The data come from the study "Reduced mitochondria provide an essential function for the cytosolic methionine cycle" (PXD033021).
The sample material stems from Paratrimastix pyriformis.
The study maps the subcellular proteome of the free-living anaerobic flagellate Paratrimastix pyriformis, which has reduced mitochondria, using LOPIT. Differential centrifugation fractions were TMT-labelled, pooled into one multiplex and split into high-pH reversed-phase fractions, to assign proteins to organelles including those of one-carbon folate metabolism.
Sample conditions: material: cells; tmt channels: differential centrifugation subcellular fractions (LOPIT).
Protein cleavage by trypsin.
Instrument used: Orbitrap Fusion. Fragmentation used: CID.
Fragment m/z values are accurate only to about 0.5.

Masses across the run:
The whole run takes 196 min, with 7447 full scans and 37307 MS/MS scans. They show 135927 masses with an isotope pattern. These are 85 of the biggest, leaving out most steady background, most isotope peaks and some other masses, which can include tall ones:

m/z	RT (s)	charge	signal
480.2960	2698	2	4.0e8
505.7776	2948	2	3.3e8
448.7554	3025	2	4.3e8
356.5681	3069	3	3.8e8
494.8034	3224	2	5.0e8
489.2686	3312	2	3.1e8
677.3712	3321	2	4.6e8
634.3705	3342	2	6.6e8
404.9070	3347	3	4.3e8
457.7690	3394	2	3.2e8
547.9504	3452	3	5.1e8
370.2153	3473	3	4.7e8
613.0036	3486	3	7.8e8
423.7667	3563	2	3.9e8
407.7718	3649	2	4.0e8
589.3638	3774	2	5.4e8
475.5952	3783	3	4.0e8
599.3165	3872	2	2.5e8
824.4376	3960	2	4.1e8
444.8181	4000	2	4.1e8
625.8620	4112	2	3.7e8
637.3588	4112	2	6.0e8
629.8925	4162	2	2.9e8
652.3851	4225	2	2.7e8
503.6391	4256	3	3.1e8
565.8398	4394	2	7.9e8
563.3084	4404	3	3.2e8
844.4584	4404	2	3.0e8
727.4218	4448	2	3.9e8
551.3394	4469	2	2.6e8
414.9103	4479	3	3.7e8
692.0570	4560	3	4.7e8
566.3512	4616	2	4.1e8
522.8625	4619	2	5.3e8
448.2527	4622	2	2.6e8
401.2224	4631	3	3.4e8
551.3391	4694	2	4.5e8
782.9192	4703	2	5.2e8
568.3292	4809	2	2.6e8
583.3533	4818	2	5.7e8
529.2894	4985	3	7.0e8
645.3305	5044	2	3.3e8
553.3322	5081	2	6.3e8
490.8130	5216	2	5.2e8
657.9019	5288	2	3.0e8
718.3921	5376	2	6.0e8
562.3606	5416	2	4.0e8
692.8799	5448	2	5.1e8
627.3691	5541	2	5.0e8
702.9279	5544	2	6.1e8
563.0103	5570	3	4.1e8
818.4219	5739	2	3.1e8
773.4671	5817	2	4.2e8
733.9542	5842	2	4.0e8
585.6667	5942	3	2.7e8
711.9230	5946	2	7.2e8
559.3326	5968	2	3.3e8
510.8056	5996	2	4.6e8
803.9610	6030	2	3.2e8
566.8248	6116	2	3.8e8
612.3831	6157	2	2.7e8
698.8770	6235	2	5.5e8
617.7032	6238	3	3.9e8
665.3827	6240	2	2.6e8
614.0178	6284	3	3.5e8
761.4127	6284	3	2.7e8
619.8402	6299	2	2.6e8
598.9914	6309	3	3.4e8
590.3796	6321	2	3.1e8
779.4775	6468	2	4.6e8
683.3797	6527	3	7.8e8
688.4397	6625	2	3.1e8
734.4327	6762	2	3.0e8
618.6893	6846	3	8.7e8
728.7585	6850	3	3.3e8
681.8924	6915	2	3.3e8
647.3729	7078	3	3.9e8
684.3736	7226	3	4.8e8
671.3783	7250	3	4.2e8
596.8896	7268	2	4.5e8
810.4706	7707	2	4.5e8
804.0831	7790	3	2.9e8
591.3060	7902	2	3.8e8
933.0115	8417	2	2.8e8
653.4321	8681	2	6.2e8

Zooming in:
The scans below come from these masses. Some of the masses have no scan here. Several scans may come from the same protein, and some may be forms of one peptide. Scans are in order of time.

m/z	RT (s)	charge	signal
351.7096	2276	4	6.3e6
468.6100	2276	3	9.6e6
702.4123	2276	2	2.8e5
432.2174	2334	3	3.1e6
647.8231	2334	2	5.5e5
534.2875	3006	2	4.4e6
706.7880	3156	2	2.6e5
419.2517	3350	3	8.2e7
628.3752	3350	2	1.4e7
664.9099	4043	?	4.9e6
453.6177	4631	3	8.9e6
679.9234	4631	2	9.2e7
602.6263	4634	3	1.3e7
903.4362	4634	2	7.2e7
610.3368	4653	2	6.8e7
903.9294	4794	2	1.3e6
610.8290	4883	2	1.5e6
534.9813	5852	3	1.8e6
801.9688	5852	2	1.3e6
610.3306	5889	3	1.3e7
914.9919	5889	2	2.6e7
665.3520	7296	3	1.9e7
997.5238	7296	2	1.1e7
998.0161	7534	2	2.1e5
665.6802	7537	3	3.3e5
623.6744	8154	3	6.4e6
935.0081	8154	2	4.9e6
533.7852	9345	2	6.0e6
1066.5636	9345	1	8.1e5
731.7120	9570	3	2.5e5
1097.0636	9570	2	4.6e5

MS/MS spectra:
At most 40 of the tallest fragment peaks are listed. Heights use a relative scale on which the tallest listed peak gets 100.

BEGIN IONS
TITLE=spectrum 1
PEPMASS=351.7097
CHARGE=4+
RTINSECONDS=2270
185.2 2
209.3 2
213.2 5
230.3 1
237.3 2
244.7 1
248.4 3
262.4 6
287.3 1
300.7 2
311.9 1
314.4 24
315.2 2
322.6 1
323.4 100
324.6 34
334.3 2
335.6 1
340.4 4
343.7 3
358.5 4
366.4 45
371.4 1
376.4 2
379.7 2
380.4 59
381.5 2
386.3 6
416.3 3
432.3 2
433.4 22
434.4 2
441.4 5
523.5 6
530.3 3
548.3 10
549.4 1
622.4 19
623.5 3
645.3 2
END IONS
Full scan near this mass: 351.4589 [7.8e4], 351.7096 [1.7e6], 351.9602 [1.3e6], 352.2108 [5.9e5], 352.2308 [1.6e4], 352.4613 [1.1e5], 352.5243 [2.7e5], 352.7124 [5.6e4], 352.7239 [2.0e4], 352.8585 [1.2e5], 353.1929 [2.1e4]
Fragment assignments: b3++ = 262.4, y4-H2O++ = 314.4, y4++ = 323.4, y1 = 376.4, b5++ = 380.4, b2 = 386.3, y2 = 433.4, y2 iso1 = 434.4, y6++ = 441.4, b3 = 523.5, y3-H2O = 530.3, y3 = 548.3, y3 iso1 = 549.4, b4 = 622.4, b4 iso1 = 623.5
Peptide: (tmt)-GVHVHPDGK(tmt)
Est. probability: 99%
Source protein: Serine hydroxymethyltransferase (PAPYR_1430, M4QUY1)

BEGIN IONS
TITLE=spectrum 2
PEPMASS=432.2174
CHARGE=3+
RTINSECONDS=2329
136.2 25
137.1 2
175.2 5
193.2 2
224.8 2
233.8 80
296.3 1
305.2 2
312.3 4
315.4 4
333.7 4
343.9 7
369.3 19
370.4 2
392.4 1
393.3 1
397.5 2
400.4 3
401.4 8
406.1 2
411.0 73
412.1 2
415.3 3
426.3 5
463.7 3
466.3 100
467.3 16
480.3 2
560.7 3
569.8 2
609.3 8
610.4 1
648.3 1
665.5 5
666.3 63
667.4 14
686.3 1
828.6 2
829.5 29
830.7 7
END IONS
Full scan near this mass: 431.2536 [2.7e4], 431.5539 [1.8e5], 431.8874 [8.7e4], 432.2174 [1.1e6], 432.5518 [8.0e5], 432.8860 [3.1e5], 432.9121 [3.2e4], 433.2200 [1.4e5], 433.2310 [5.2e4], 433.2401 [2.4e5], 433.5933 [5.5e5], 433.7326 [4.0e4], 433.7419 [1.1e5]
Fragment assignments: imm Y = 136.2, y1 = 175.2, y4++ = 233.8, y2 = 312.3, y5++ = 315.4, b4++ = 333.7, y6++ = 343.9, y3 = 369.3, y3 iso1 = 370.4, b1 = 393.3, b5++ = 415.3, precursor-H2O+++ = 426.3, b6++ = 463.7, y4 = 466.3, y4 iso1 = 467.3, b2 = 480.3, b8++ = 560.7, b3 = 609.3, b3 iso1 = 610.4, b4 = 666.3, b4 iso1 = 667.4, b5 = 829.5
Peptide: (tmt)-YSEGYPGHR
Est. probability: 99%
Source protein: Serine hydroxymethyltransferase (PAPYR_1430, M4QUY1)

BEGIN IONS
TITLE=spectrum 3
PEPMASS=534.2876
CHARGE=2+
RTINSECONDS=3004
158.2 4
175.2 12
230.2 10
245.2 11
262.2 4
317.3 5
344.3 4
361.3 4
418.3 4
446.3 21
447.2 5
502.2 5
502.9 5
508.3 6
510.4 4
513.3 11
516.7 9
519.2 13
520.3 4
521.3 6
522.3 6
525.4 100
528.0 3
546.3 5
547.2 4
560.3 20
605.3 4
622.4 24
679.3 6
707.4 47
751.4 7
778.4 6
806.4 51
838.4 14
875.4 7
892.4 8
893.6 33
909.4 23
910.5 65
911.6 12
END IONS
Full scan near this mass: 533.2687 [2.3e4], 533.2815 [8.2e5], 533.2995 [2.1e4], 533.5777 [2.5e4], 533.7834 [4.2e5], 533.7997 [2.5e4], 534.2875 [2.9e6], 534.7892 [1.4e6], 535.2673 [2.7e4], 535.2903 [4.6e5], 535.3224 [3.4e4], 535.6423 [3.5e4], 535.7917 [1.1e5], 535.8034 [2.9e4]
Fragment assignments: y1-NH3 = 158.2, y1 = 175.2, y2-NH3 = 245.2, y2 = 262.2, b1 = 317.3, y3 = 361.3, a2 = 418.3, b2 = 446.3, b2 iso1 = 447.2, y4 = 508.3, precursor-H2O++ = 525.4, b3 = 560.3, y5-NH3 = 605.3, y5 = 622.4, a4 = 679.3, b4 = 707.4, y6 = 751.4, a5 = 778.4, b5 = 806.4, b6-H2O = 875.4, b6 = 893.6
Peptide: (tmt)-SENFVSR
Est. probability: 99%
Source protein: Serine hydroxymethyltransferase (PAPYR_1430, M4QUY1)

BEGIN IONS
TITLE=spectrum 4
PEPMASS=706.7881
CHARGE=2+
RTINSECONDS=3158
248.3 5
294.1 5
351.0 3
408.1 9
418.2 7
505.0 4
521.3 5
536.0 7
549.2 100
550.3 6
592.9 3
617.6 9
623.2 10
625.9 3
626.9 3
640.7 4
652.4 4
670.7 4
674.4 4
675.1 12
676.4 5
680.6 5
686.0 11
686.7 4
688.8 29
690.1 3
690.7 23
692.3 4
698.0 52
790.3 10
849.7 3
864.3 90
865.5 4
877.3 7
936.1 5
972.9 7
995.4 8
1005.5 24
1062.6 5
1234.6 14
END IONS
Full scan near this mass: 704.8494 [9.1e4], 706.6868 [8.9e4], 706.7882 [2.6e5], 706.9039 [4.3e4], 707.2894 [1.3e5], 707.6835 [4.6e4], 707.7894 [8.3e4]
Fragment assignments: y2 = 294.1, y3 = 351.0, y4 = 408.1, b3 = 418.2, a4 = 521.3, b4 = 549.2, b4 iso1 = 550.3, b12++ = 617.6, y6 = 623.2, y7-H2O = 692.3, precursor-H2O++ = 698.0, b7 = 790.3, y9 = 864.3, b8 = 877.3, y10 = 995.4, b9 = 1005.5, b10 = 1062.6, b12 = 1234.6
Peptide: RFNMPGSSQGGDC(cam)
Est. probability: 99%
Source protein: Serine hydroxymethyltransferase (PAPYR_1430, M4QUY1)

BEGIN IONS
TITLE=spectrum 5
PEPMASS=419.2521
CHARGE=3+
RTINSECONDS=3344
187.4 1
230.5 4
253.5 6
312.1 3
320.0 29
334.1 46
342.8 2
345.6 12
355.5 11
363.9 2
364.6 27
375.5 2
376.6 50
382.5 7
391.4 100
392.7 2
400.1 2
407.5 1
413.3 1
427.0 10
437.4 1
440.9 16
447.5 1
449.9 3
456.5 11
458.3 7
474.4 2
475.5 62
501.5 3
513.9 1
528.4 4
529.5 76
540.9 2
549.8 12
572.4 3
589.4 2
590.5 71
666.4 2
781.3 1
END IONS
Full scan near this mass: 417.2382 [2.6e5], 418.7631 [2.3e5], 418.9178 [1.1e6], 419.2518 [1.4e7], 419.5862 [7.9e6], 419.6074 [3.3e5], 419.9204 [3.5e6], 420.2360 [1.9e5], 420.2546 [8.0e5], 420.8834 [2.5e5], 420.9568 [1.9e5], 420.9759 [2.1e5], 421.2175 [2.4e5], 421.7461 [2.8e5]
Fragment assignments: b4++ = 334.1, b1 = 345.6, y4-H2O++ = 355.5, y4++ = 364.6, y1 = 376.6, b5-H2O++ = 382.5, b5++ = 391.4, y5++ = 400.1, b6++ = 440.9, y6++ = 456.5, b2 = 458.3, y2 = 475.5, a3 = 501.5, b3 = 529.5, y3-H2O = 572.4, y3 = 590.5, b4 = 666.4
Peptide: (tmt)-DLAHDVK(tmt)
Est. probability: 99%
Source protein: Serine hydroxymethyltransferase (PAPYR_1430, M4QUY1)

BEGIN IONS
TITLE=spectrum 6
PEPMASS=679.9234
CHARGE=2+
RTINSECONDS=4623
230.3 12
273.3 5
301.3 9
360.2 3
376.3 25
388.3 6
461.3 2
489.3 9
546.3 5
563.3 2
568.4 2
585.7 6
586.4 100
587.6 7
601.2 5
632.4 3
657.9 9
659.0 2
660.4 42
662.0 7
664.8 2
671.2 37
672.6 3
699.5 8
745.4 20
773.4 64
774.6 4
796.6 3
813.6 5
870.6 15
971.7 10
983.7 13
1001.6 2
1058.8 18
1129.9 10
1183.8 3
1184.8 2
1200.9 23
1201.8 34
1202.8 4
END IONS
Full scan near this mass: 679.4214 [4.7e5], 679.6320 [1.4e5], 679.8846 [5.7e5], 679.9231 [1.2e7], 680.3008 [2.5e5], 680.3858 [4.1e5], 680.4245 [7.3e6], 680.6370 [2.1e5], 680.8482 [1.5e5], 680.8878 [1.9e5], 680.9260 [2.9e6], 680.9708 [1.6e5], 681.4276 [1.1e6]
Fragment assignments: a1 = 273.3, b1 = 301.3, a2 = 360.2, y1 = 376.3, b2 = 388.3, a3 = 461.3, b3 or y2 = 489.3, b4 = 546.3, y3-H2O = 568.4, y3 = 586.4, a5 = 632.4, b5 = 660.4, precursor-H2O++ = 671.2, y4 = 699.5, a6 = 745.4, b6 = 773.4, b6 iso1 = 774.6, y5-NH3 = 796.6, y5 = 813.6, y6 = 870.6, y7 = 971.7, b8 = 983.7, y8 = 1058.8
Peptide: (tmt)-ASTGNIPLK(tmt)
Est. probability: 99%
Source protein: Serine hydroxymethyltransferase (PAPYR_1430, M4QUY1)

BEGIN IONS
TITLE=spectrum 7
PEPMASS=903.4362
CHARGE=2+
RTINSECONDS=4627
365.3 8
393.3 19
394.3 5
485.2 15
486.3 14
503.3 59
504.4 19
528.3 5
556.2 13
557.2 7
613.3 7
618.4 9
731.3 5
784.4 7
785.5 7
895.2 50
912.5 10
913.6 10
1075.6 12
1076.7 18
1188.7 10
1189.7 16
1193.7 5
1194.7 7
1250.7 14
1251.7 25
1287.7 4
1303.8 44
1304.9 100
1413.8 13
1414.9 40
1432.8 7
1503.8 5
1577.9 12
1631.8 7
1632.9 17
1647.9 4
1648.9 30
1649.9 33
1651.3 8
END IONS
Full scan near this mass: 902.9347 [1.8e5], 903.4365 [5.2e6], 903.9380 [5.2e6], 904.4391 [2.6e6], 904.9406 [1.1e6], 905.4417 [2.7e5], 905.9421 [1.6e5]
Fragment assignments: a1 = 365.3, b1 = 393.3, b1 iso1 = 394.3, y4-H2O = 485.2, y4 = 503.3, y4 iso1 = 504.4, a2 = 528.3, b2 = 556.2, b3 = 613.3, y5 = 618.4, y6 = 731.3, b5 = 784.4, b6 = 912.5, b7 = 1075.6, b8 = 1188.7, y10 = 1193.7, y11 = 1250.7, b9 = 1303.8, y12 = 1413.8, b12 = 1631.8
Peptide: (tmt)-YYGGNQYIDQAER
Est. probability: 99%
Source protein: Serine hydroxymethyltransferase (PAPYR_1430, M4QUY1)

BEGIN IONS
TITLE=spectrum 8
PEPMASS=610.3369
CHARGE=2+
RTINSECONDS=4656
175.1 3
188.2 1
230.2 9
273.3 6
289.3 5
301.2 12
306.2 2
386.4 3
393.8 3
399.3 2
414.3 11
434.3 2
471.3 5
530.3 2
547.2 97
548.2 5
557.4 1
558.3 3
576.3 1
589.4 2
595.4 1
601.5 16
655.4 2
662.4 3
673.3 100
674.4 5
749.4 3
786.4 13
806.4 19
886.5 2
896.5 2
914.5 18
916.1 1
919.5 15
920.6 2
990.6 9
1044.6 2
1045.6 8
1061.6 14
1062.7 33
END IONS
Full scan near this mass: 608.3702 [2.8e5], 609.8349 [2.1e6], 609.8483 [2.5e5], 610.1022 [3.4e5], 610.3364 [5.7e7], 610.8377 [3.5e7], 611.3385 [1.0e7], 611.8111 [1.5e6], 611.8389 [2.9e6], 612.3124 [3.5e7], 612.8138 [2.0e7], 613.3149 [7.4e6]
Fragment assignments: y1 = 175.1, a1 = 273.3, y2-NH3 = 289.3, b1 = 301.2, y2 = 306.2, a2 = 386.4, b2 = 414.3, y3 = 434.3, b3 = 471.3, y4 = 547.2, y4 iso1 = 548.2, b4 = 558.3, precursor-H2O++ = 601.5, b5-H2O = 655.4, y5 = 662.4, b5 = 673.3, b5 iso1 = 674.4, y6 = 749.4, b6 = 786.4, y7 = 806.4, b7-H2O = 896.5, b7 = 914.5, y8 = 919.5, y8 iso1 = 920.6, b8 = 1045.6
Peptide: (tmt)-ALGSDLQMR
Est. probability: 99%
Source protein: Serine hydroxymethyltransferase (PAPYR_1430, M4QUY1)

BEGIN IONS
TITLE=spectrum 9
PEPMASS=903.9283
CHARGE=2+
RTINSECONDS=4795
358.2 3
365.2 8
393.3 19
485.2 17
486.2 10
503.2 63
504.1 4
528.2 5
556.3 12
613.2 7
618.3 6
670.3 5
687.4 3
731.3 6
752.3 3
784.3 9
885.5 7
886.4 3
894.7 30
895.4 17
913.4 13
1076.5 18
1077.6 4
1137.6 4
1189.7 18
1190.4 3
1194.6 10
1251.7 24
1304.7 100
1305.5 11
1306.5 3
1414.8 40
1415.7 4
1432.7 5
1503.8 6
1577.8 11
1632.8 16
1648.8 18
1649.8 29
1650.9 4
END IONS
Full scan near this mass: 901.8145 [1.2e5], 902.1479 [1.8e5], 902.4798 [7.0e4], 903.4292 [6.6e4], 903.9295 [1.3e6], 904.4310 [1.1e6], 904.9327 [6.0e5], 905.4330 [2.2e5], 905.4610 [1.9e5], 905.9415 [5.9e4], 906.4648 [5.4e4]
Relative to scan 7, the neutral mass is about 0.98 Da heavier. Recurring here: scan 7's b1, b2, b3, b5, y4, y5 and y6.
Fragment assignments: y3-NH3 = 358.2, a1 = 365.2, b1 = 393.3, y4-H2O = 485.2, y4 = 503.2, y4 iso1 = 504.1, a2 = 528.2, b2 = 556.3, b3 = 613.2, y5 = 618.3, b4 = 670.3, y6 = 731.3, b5 = 784.3, a6 = 885.5, b6 = 913.4, b7 = 1076.5, b7 iso1 = 1077.6, y9 = 1137.6, b8 = 1189.7, y10 = 1194.6, y11 = 1251.7, b9 = 1304.7, b9 iso1 = 1305.5, y12 = 1414.8, b10 = 1432.7, b11 = 1503.8, b12 = 1632.8
Peptide: (tmt)-YYGGNQ(deam)YIDQAER
Est. probability: 98%
Source protein: Serine hydroxymethyltransferase (PAPYR_1430, M4QUY1)

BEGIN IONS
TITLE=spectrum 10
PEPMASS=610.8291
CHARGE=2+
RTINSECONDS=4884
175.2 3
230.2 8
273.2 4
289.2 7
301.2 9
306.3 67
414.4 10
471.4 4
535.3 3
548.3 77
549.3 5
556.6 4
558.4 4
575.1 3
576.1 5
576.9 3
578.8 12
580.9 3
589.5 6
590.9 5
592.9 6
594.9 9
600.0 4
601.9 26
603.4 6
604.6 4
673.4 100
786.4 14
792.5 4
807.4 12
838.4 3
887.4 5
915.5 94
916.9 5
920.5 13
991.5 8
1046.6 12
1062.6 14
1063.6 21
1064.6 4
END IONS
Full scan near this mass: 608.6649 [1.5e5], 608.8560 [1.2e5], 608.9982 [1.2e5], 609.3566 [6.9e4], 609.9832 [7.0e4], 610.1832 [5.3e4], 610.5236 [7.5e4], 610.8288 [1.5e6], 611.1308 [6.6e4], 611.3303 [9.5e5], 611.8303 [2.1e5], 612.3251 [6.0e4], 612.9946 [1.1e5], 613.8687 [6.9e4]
Against scan 8, the neutral mass is about 0.98 Da heavier. Shared peaks include scan 8's b1, b2, b3, b4, b5, b6, y1 and y2.
Fragment assignments: y1 = 175.2, a1 = 273.2, y2-NH3 = 289.2, b1 = 301.2, y2 = 306.3, b2 = 414.4, b3 = 471.4, y4 = 548.3, y4 iso1 = 549.3, b4 = 558.4, precursor-H2O++ = 601.9, b5 = 673.4, b6 = 786.4, y7 = 807.4, b7 = 915.5, y8 = 920.5, b8 = 1046.6
Peptide: (tmt)-ALGSDLQ(deam)MR
Est. probability: 99%
Source protein: Serine hydroxymethyltransferase (PAPYR_1430, M4QUY1)

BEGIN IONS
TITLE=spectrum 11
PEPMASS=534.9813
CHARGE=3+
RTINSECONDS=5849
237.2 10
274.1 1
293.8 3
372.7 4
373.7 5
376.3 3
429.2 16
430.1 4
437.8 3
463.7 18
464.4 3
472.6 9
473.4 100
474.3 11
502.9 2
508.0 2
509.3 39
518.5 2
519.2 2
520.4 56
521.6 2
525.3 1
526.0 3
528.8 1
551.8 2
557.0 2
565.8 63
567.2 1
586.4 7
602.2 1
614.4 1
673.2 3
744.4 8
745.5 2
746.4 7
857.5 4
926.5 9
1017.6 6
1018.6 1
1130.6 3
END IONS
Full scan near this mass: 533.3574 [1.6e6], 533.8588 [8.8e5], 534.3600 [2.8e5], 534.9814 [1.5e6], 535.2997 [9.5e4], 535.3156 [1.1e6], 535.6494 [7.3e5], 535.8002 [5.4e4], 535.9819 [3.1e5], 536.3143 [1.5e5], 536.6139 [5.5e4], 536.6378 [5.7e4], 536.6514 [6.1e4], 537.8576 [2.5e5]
Fragment assignments: y2++ = 237.2, y3++ = 293.8, b6++ = 372.7, y4++ = 373.7, y1 = 376.3, b7++ = 429.2, y2 = 473.4, y2 iso1 = 474.3, b8++ = 509.3, b9++ = 565.8, y3 = 586.4, b6 = 744.4, b6 iso1 = 745.5, y4 = 746.4, b7 = 857.5, b8 = 1017.6, b8 iso1 = 1018.6, b9 = 1130.6
Peptide: (tmt)-TEAAAALC(cam)IPK(tmt)
Est. probability: 99%
Source protein: Guanine nucleotide-binding protein (PAPYR_234, A0ABQ8UVT2)

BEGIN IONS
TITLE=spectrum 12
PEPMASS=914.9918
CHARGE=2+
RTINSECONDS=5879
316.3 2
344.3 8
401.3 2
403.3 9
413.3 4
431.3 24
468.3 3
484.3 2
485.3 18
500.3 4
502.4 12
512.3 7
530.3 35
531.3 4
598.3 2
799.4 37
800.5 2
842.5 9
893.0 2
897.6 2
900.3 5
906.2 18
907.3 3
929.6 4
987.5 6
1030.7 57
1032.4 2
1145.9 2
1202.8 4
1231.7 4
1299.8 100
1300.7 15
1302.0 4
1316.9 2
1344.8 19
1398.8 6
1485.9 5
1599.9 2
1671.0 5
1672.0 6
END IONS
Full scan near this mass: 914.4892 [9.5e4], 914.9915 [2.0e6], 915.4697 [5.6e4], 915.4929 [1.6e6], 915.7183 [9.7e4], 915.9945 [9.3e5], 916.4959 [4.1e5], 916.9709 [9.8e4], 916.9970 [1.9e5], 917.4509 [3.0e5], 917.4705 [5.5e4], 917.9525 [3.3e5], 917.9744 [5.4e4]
Fragment assignments: a1 = 316.3, b1 = 344.3, a2 = 403.3, b2-H2O = 413.3, b2 = 431.3, y5-NH3 = 468.3, y5 = 485.3, a3 = 502.4, b3-H2O = 512.3, b3 = 530.3, b3 iso1 = 531.3, y6 = 598.3, b6 = 799.4, b6 iso1 = 800.5, y8 = 842.5, b7 = 900.3, precursor-H2O++ = 906.2, y9 = 929.6, b8 = 987.5, y10 = 1030.7, y11 = 1145.9, y12 = 1202.8, b10 = 1231.7, y13 = 1299.8, y13 iso1 = 1300.7, a11 = 1316.9, b11 = 1344.8, y14 = 1398.8, y15 = 1485.9
Peptide: (tmt)-NSVPGDTSPFIPGGVR
Est. probability: 99%
Source protein: Serine hydroxymethyltransferase (PAPYR_1430, M4QUY1)

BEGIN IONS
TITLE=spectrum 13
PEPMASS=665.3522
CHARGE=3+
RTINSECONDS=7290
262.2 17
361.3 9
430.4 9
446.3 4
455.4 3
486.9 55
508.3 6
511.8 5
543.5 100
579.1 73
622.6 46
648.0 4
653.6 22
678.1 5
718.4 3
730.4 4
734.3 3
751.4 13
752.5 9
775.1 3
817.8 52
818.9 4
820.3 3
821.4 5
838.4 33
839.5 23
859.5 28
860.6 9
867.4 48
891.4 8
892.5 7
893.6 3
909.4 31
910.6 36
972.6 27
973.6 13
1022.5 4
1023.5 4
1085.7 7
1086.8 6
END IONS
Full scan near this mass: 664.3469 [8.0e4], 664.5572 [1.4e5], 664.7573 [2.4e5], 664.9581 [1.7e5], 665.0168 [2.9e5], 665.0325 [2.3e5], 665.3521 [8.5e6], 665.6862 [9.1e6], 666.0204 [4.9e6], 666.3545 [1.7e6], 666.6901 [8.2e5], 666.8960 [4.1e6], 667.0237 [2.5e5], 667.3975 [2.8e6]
Compared with scan 3, this peptide measures about 926.47 Da heavier. Shared peaks include that scan's y2, y3, y4 and y6.
Fragment assignments: y2 = 262.2, y3 = 361.3, b6++ = 430.4, y8-H2O++ = 446.3, y8++ = 455.4, b7++ = 486.9, y4 = 508.3, y9++ = 511.8, b8++ = 543.5, b9++ = 579.1, b10++ = 622.6, b11-H2O++ = 678.1, b5 = 730.4, y6-NH3 = 734.3, y6 = 751.4, b13++ = 817.8, y7-NH3 = 821.4, y7 = 838.4, b6 = 859.5, b6 iso1 = 860.6, b14++ = 867.4, y8-H2O = 891.4, y8 = 909.4, b15++ = 910.6, b7 = 972.6, b7 iso1 = 973.6, y9 = 1022.5, y9 iso1 = 1023.5, b8 = 1085.7, b8 iso1 = 1086.8
Peptide: (tmt)-QSDGLELIASENFVSR
Est. probability: 99%
Source protein: Serine hydroxymethyltransferase (PAPYR_1430, M4QUY1)

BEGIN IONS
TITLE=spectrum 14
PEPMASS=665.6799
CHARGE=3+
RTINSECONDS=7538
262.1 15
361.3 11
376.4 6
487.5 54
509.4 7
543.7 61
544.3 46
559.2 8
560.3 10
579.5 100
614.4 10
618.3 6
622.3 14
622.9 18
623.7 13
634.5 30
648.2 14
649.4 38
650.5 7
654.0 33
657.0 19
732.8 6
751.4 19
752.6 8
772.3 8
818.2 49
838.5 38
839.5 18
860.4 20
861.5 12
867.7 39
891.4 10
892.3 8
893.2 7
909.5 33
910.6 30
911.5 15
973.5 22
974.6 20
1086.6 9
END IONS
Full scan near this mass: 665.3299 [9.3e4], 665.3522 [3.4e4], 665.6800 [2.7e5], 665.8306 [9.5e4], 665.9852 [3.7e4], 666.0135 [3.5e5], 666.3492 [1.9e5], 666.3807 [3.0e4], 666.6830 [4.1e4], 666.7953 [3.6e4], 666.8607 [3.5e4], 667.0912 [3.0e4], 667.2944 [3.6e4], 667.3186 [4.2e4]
Compared with scan 13, the neutral mass is about 0.98 Da heavier. Shared peaks include that scan's b10++, b13++, b14++, y2, y3, y6, y7 and y8.
Fragment assignments: y2 = 262.1, y3 = 361.3, y6++ = 376.4, b7++ = 487.5, b8++ = 543.7, b9++ = 579.5, b4 = 618.3, y5 = 622.3, b10++ = 622.9, y6 = 751.4, y6 iso1 = 752.6, b13++ = 818.2, y7 = 838.5, y7 iso1 = 839.5, b6 = 860.4, b6 iso1 = 861.5, b14++ = 867.7, y8 = 909.5, b7 = 973.5, b8 = 1086.6
Peptide: (tmt)-Q(deam)SDGLELIASENFVSR
Est. probability: 95%
Source protein: Serine hydroxymethyltransferase (PAPYR_1430, M4QUY1)

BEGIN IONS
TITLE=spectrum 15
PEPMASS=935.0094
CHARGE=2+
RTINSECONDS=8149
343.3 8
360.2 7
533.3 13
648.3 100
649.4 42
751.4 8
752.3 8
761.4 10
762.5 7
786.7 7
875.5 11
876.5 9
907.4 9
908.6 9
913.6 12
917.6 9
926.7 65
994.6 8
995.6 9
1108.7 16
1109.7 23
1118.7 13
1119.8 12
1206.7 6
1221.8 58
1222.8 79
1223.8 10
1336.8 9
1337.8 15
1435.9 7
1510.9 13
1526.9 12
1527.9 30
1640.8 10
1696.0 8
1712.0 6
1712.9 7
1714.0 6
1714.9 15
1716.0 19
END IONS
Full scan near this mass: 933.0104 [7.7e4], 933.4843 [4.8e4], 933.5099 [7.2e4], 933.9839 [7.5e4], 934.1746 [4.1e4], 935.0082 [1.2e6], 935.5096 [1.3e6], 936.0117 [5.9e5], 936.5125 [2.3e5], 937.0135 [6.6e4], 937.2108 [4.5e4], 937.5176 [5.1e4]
Fragment assignments: b1 = 343.3, b2 = 533.3, b3 = 648.3, b3 iso1 = 649.4, y6 = 751.4, b4 = 761.4, b5 = 875.5, y8 = 907.4, y9 = 994.6, y10 = 1108.7, b8 = 1118.7, y11 = 1221.8, y12 = 1336.8, y13 = 1526.9
Peptide: (tmt)-LW(kyn)DINSGVSTQLFR
Est. probability: 90%
Source protein: Guanine nucleotide-binding protein (PAPYR_234, A0ABQ8UVT2)

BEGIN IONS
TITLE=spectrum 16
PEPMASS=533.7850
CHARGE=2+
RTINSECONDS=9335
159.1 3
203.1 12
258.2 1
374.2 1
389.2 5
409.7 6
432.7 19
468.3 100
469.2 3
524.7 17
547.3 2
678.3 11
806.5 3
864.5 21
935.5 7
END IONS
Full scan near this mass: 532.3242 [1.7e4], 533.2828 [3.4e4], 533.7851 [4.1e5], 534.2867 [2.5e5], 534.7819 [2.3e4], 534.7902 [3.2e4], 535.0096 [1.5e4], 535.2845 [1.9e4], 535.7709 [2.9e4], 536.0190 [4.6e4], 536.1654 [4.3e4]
Fragment assignments: imm W = 159.1, y2 = 203.1, y3 = 389.2, precursor-H2O++ = 524.7, b3 = 547.3, b4 = 678.3, b5 = 864.5, b6 = 935.5
Peptide: (tmt)-SVMMWAL
Est. probability: 99%
Source protein: Guanine nucleotide-binding protein (PAPYR_234, A0ABQ8UVT2)

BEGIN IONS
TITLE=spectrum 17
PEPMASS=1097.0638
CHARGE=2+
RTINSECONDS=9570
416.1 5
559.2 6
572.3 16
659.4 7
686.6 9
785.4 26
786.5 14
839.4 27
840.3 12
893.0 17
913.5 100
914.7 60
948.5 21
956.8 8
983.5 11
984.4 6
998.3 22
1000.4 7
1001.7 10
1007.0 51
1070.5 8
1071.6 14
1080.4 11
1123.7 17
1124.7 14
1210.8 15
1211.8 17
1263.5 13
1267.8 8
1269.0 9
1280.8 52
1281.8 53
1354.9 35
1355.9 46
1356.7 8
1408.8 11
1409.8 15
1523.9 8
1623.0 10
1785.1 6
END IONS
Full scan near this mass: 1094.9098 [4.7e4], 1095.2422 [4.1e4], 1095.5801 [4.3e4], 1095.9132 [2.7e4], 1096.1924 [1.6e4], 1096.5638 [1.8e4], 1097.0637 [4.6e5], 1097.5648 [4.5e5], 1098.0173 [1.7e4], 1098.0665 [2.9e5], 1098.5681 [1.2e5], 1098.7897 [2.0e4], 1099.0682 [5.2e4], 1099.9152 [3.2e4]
Fragment assignments: b1 = 416.1, b3 = 572.3, b4 = 686.6, b5 = 785.4, b5 iso1 = 786.5, y7 = 839.4, y7 iso1 = 840.3, b6 = 913.5, b6 iso1 = 914.7, y9 = 983.5, y9 iso1 = 984.4, y10 = 1070.5, b8 = 1123.7, b8 iso1 = 1124.7, b9 = 1210.8, b10 = 1267.8, y12 = 1280.8, b11 = 1354.9, y13 = 1408.8
Peptide: (tmt)-WGVNVQPLSGSPANFEVY
Est. probability: 99%
Source protein: Serine hydroxymethyltransferase (PAPYR_1430, M4QUY1)

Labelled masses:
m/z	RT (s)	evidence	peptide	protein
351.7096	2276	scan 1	(tmt)-GVHVHPDGK(tmt)	Serine hydroxymethyltransferase (M4QUY1)
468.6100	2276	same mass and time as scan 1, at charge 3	(tmt)-GVHVHPDGK(tmt)	Serine hydroxymethyltransferase (M4QUY1)
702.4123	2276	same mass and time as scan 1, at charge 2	(tmt)-GVHVHPDGK(tmt)	Serine hydroxymethyltransferase (M4QUY1)
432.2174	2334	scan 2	(tmt)-YSEGYPGHR	Serine hydroxymethyltransferase (M4QUY1)
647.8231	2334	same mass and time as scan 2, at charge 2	(tmt)-YSEGYPGHR	Serine hydroxymethyltransferase (M4QUY1)
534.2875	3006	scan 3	(tmt)-SENFVSR	Serine hydroxymethyltransferase (M4QUY1)
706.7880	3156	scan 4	RFNMPGSSQGGDC(cam)	Serine hydroxymethyltransferase (M4QUY1)
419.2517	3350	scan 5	(tmt)-DLAHDVK(tmt)	Serine hydroxymethyltransferase (M4QUY1)
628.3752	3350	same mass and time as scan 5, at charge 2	(tmt)-DLAHDVK(tmt)	Serine hydroxymethyltransferase (M4QUY1)
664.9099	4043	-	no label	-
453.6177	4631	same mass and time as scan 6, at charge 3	(tmt)-ASTGNIPLK(tmt)	Serine hydroxymethyltransferase (M4QUY1)
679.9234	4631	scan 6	(tmt)-ASTGNIPLK(tmt)	Serine hydroxymethyltransferase (M4QUY1)
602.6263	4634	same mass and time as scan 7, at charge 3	(tmt)-YYGGNQYIDQAER	Serine hydroxymethyltransferase (M4QUY1)
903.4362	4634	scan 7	(tmt)-YYGGNQYIDQAER	Serine hydroxymethyltransferase (M4QUY1)
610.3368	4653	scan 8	(tmt)-ALGSDLQMR	Serine hydroxymethyltransferase (M4QUY1)
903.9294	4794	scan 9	(tmt)-YYGGNQ(deam)YIDQAER	Serine hydroxymethyltransferase (M4QUY1)
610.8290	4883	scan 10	(tmt)-ALGSDLQ(deam)MR	Serine hydroxymethyltransferase (M4QUY1)
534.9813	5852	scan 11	(tmt)-TEAAAALC(cam)IPK(tmt)	Guanine nucleotide-binding protein (A0ABQ8UVT2)
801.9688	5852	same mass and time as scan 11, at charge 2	(tmt)-TEAAAALC(cam)IPK(tmt)	Guanine nucleotide-binding protein (A0ABQ8UVT2)
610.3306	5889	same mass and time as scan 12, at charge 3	(tmt)-NSVPGDTSPFIPGGVR	Serine hydroxymethyltransferase (M4QUY1)
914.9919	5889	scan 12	(tmt)-NSVPGDTSPFIPGGVR	Serine hydroxymethyltransferase (M4QUY1)
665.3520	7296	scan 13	(tmt)-QSDGLELIASENFVSR	Serine hydroxymethyltransferase (M4QUY1)
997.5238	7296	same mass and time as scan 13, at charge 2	(tmt)-QSDGLELIASENFVSR	Serine hydroxymethyltransferase (M4QUY1)
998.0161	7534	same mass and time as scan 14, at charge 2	(tmt)-Q(deam)SDGLELIASENFVSR	Serine hydroxymethyltransferase (M4QUY1)
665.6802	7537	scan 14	(tmt)-Q(deam)SDGLELIASENFVSR	Serine hydroxymethyltransferase (M4QUY1)
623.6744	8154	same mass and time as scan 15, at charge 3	(tmt)-LW(kyn)DINSGVSTQLFR	Guanine nucleotide-binding protein (A0ABQ8UVT2)
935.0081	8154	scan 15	(tmt)-LW(kyn)DINSGVSTQLFR	Guanine nucleotide-binding protein (A0ABQ8UVT2)
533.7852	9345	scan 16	(tmt)-SVMMWAL	Guanine nucleotide-binding protein (A0ABQ8UVT2)
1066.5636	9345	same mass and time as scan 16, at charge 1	(tmt)-SVMMWAL	Guanine nucleotide-binding protein (A0ABQ8UVT2)
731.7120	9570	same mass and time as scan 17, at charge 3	(tmt)-WGVNVQPLSGSPANFEVY	Serine hydroxymethyltransferase (M4QUY1)
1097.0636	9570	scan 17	(tmt)-WGVNVQPLSGSPANFEVY	Serine hydroxymethyltransferase (M4QUY1)

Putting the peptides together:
- Scans 1, 2, 3, 4, 5, 6, 7, 8, 9, 10, 12, 13, 14 and 17: 11 peptides of Serine hydroxymethyltransferase (PAPYR_1430, M4QUY1). These scans cover residues 17-25, 42-57, 71-92, 109-126, 270-278, 335-343, 385-400, 454-460 and 465-477 of its 477 residues.
- Scans 11, 15 and 16: 3 peptides of Guanine nucleotide-binding protein (PAPYR_234, A0ABQ8UVT2). These scans cover residues 4-14, 42-48 and 95-108 of its 321 residues.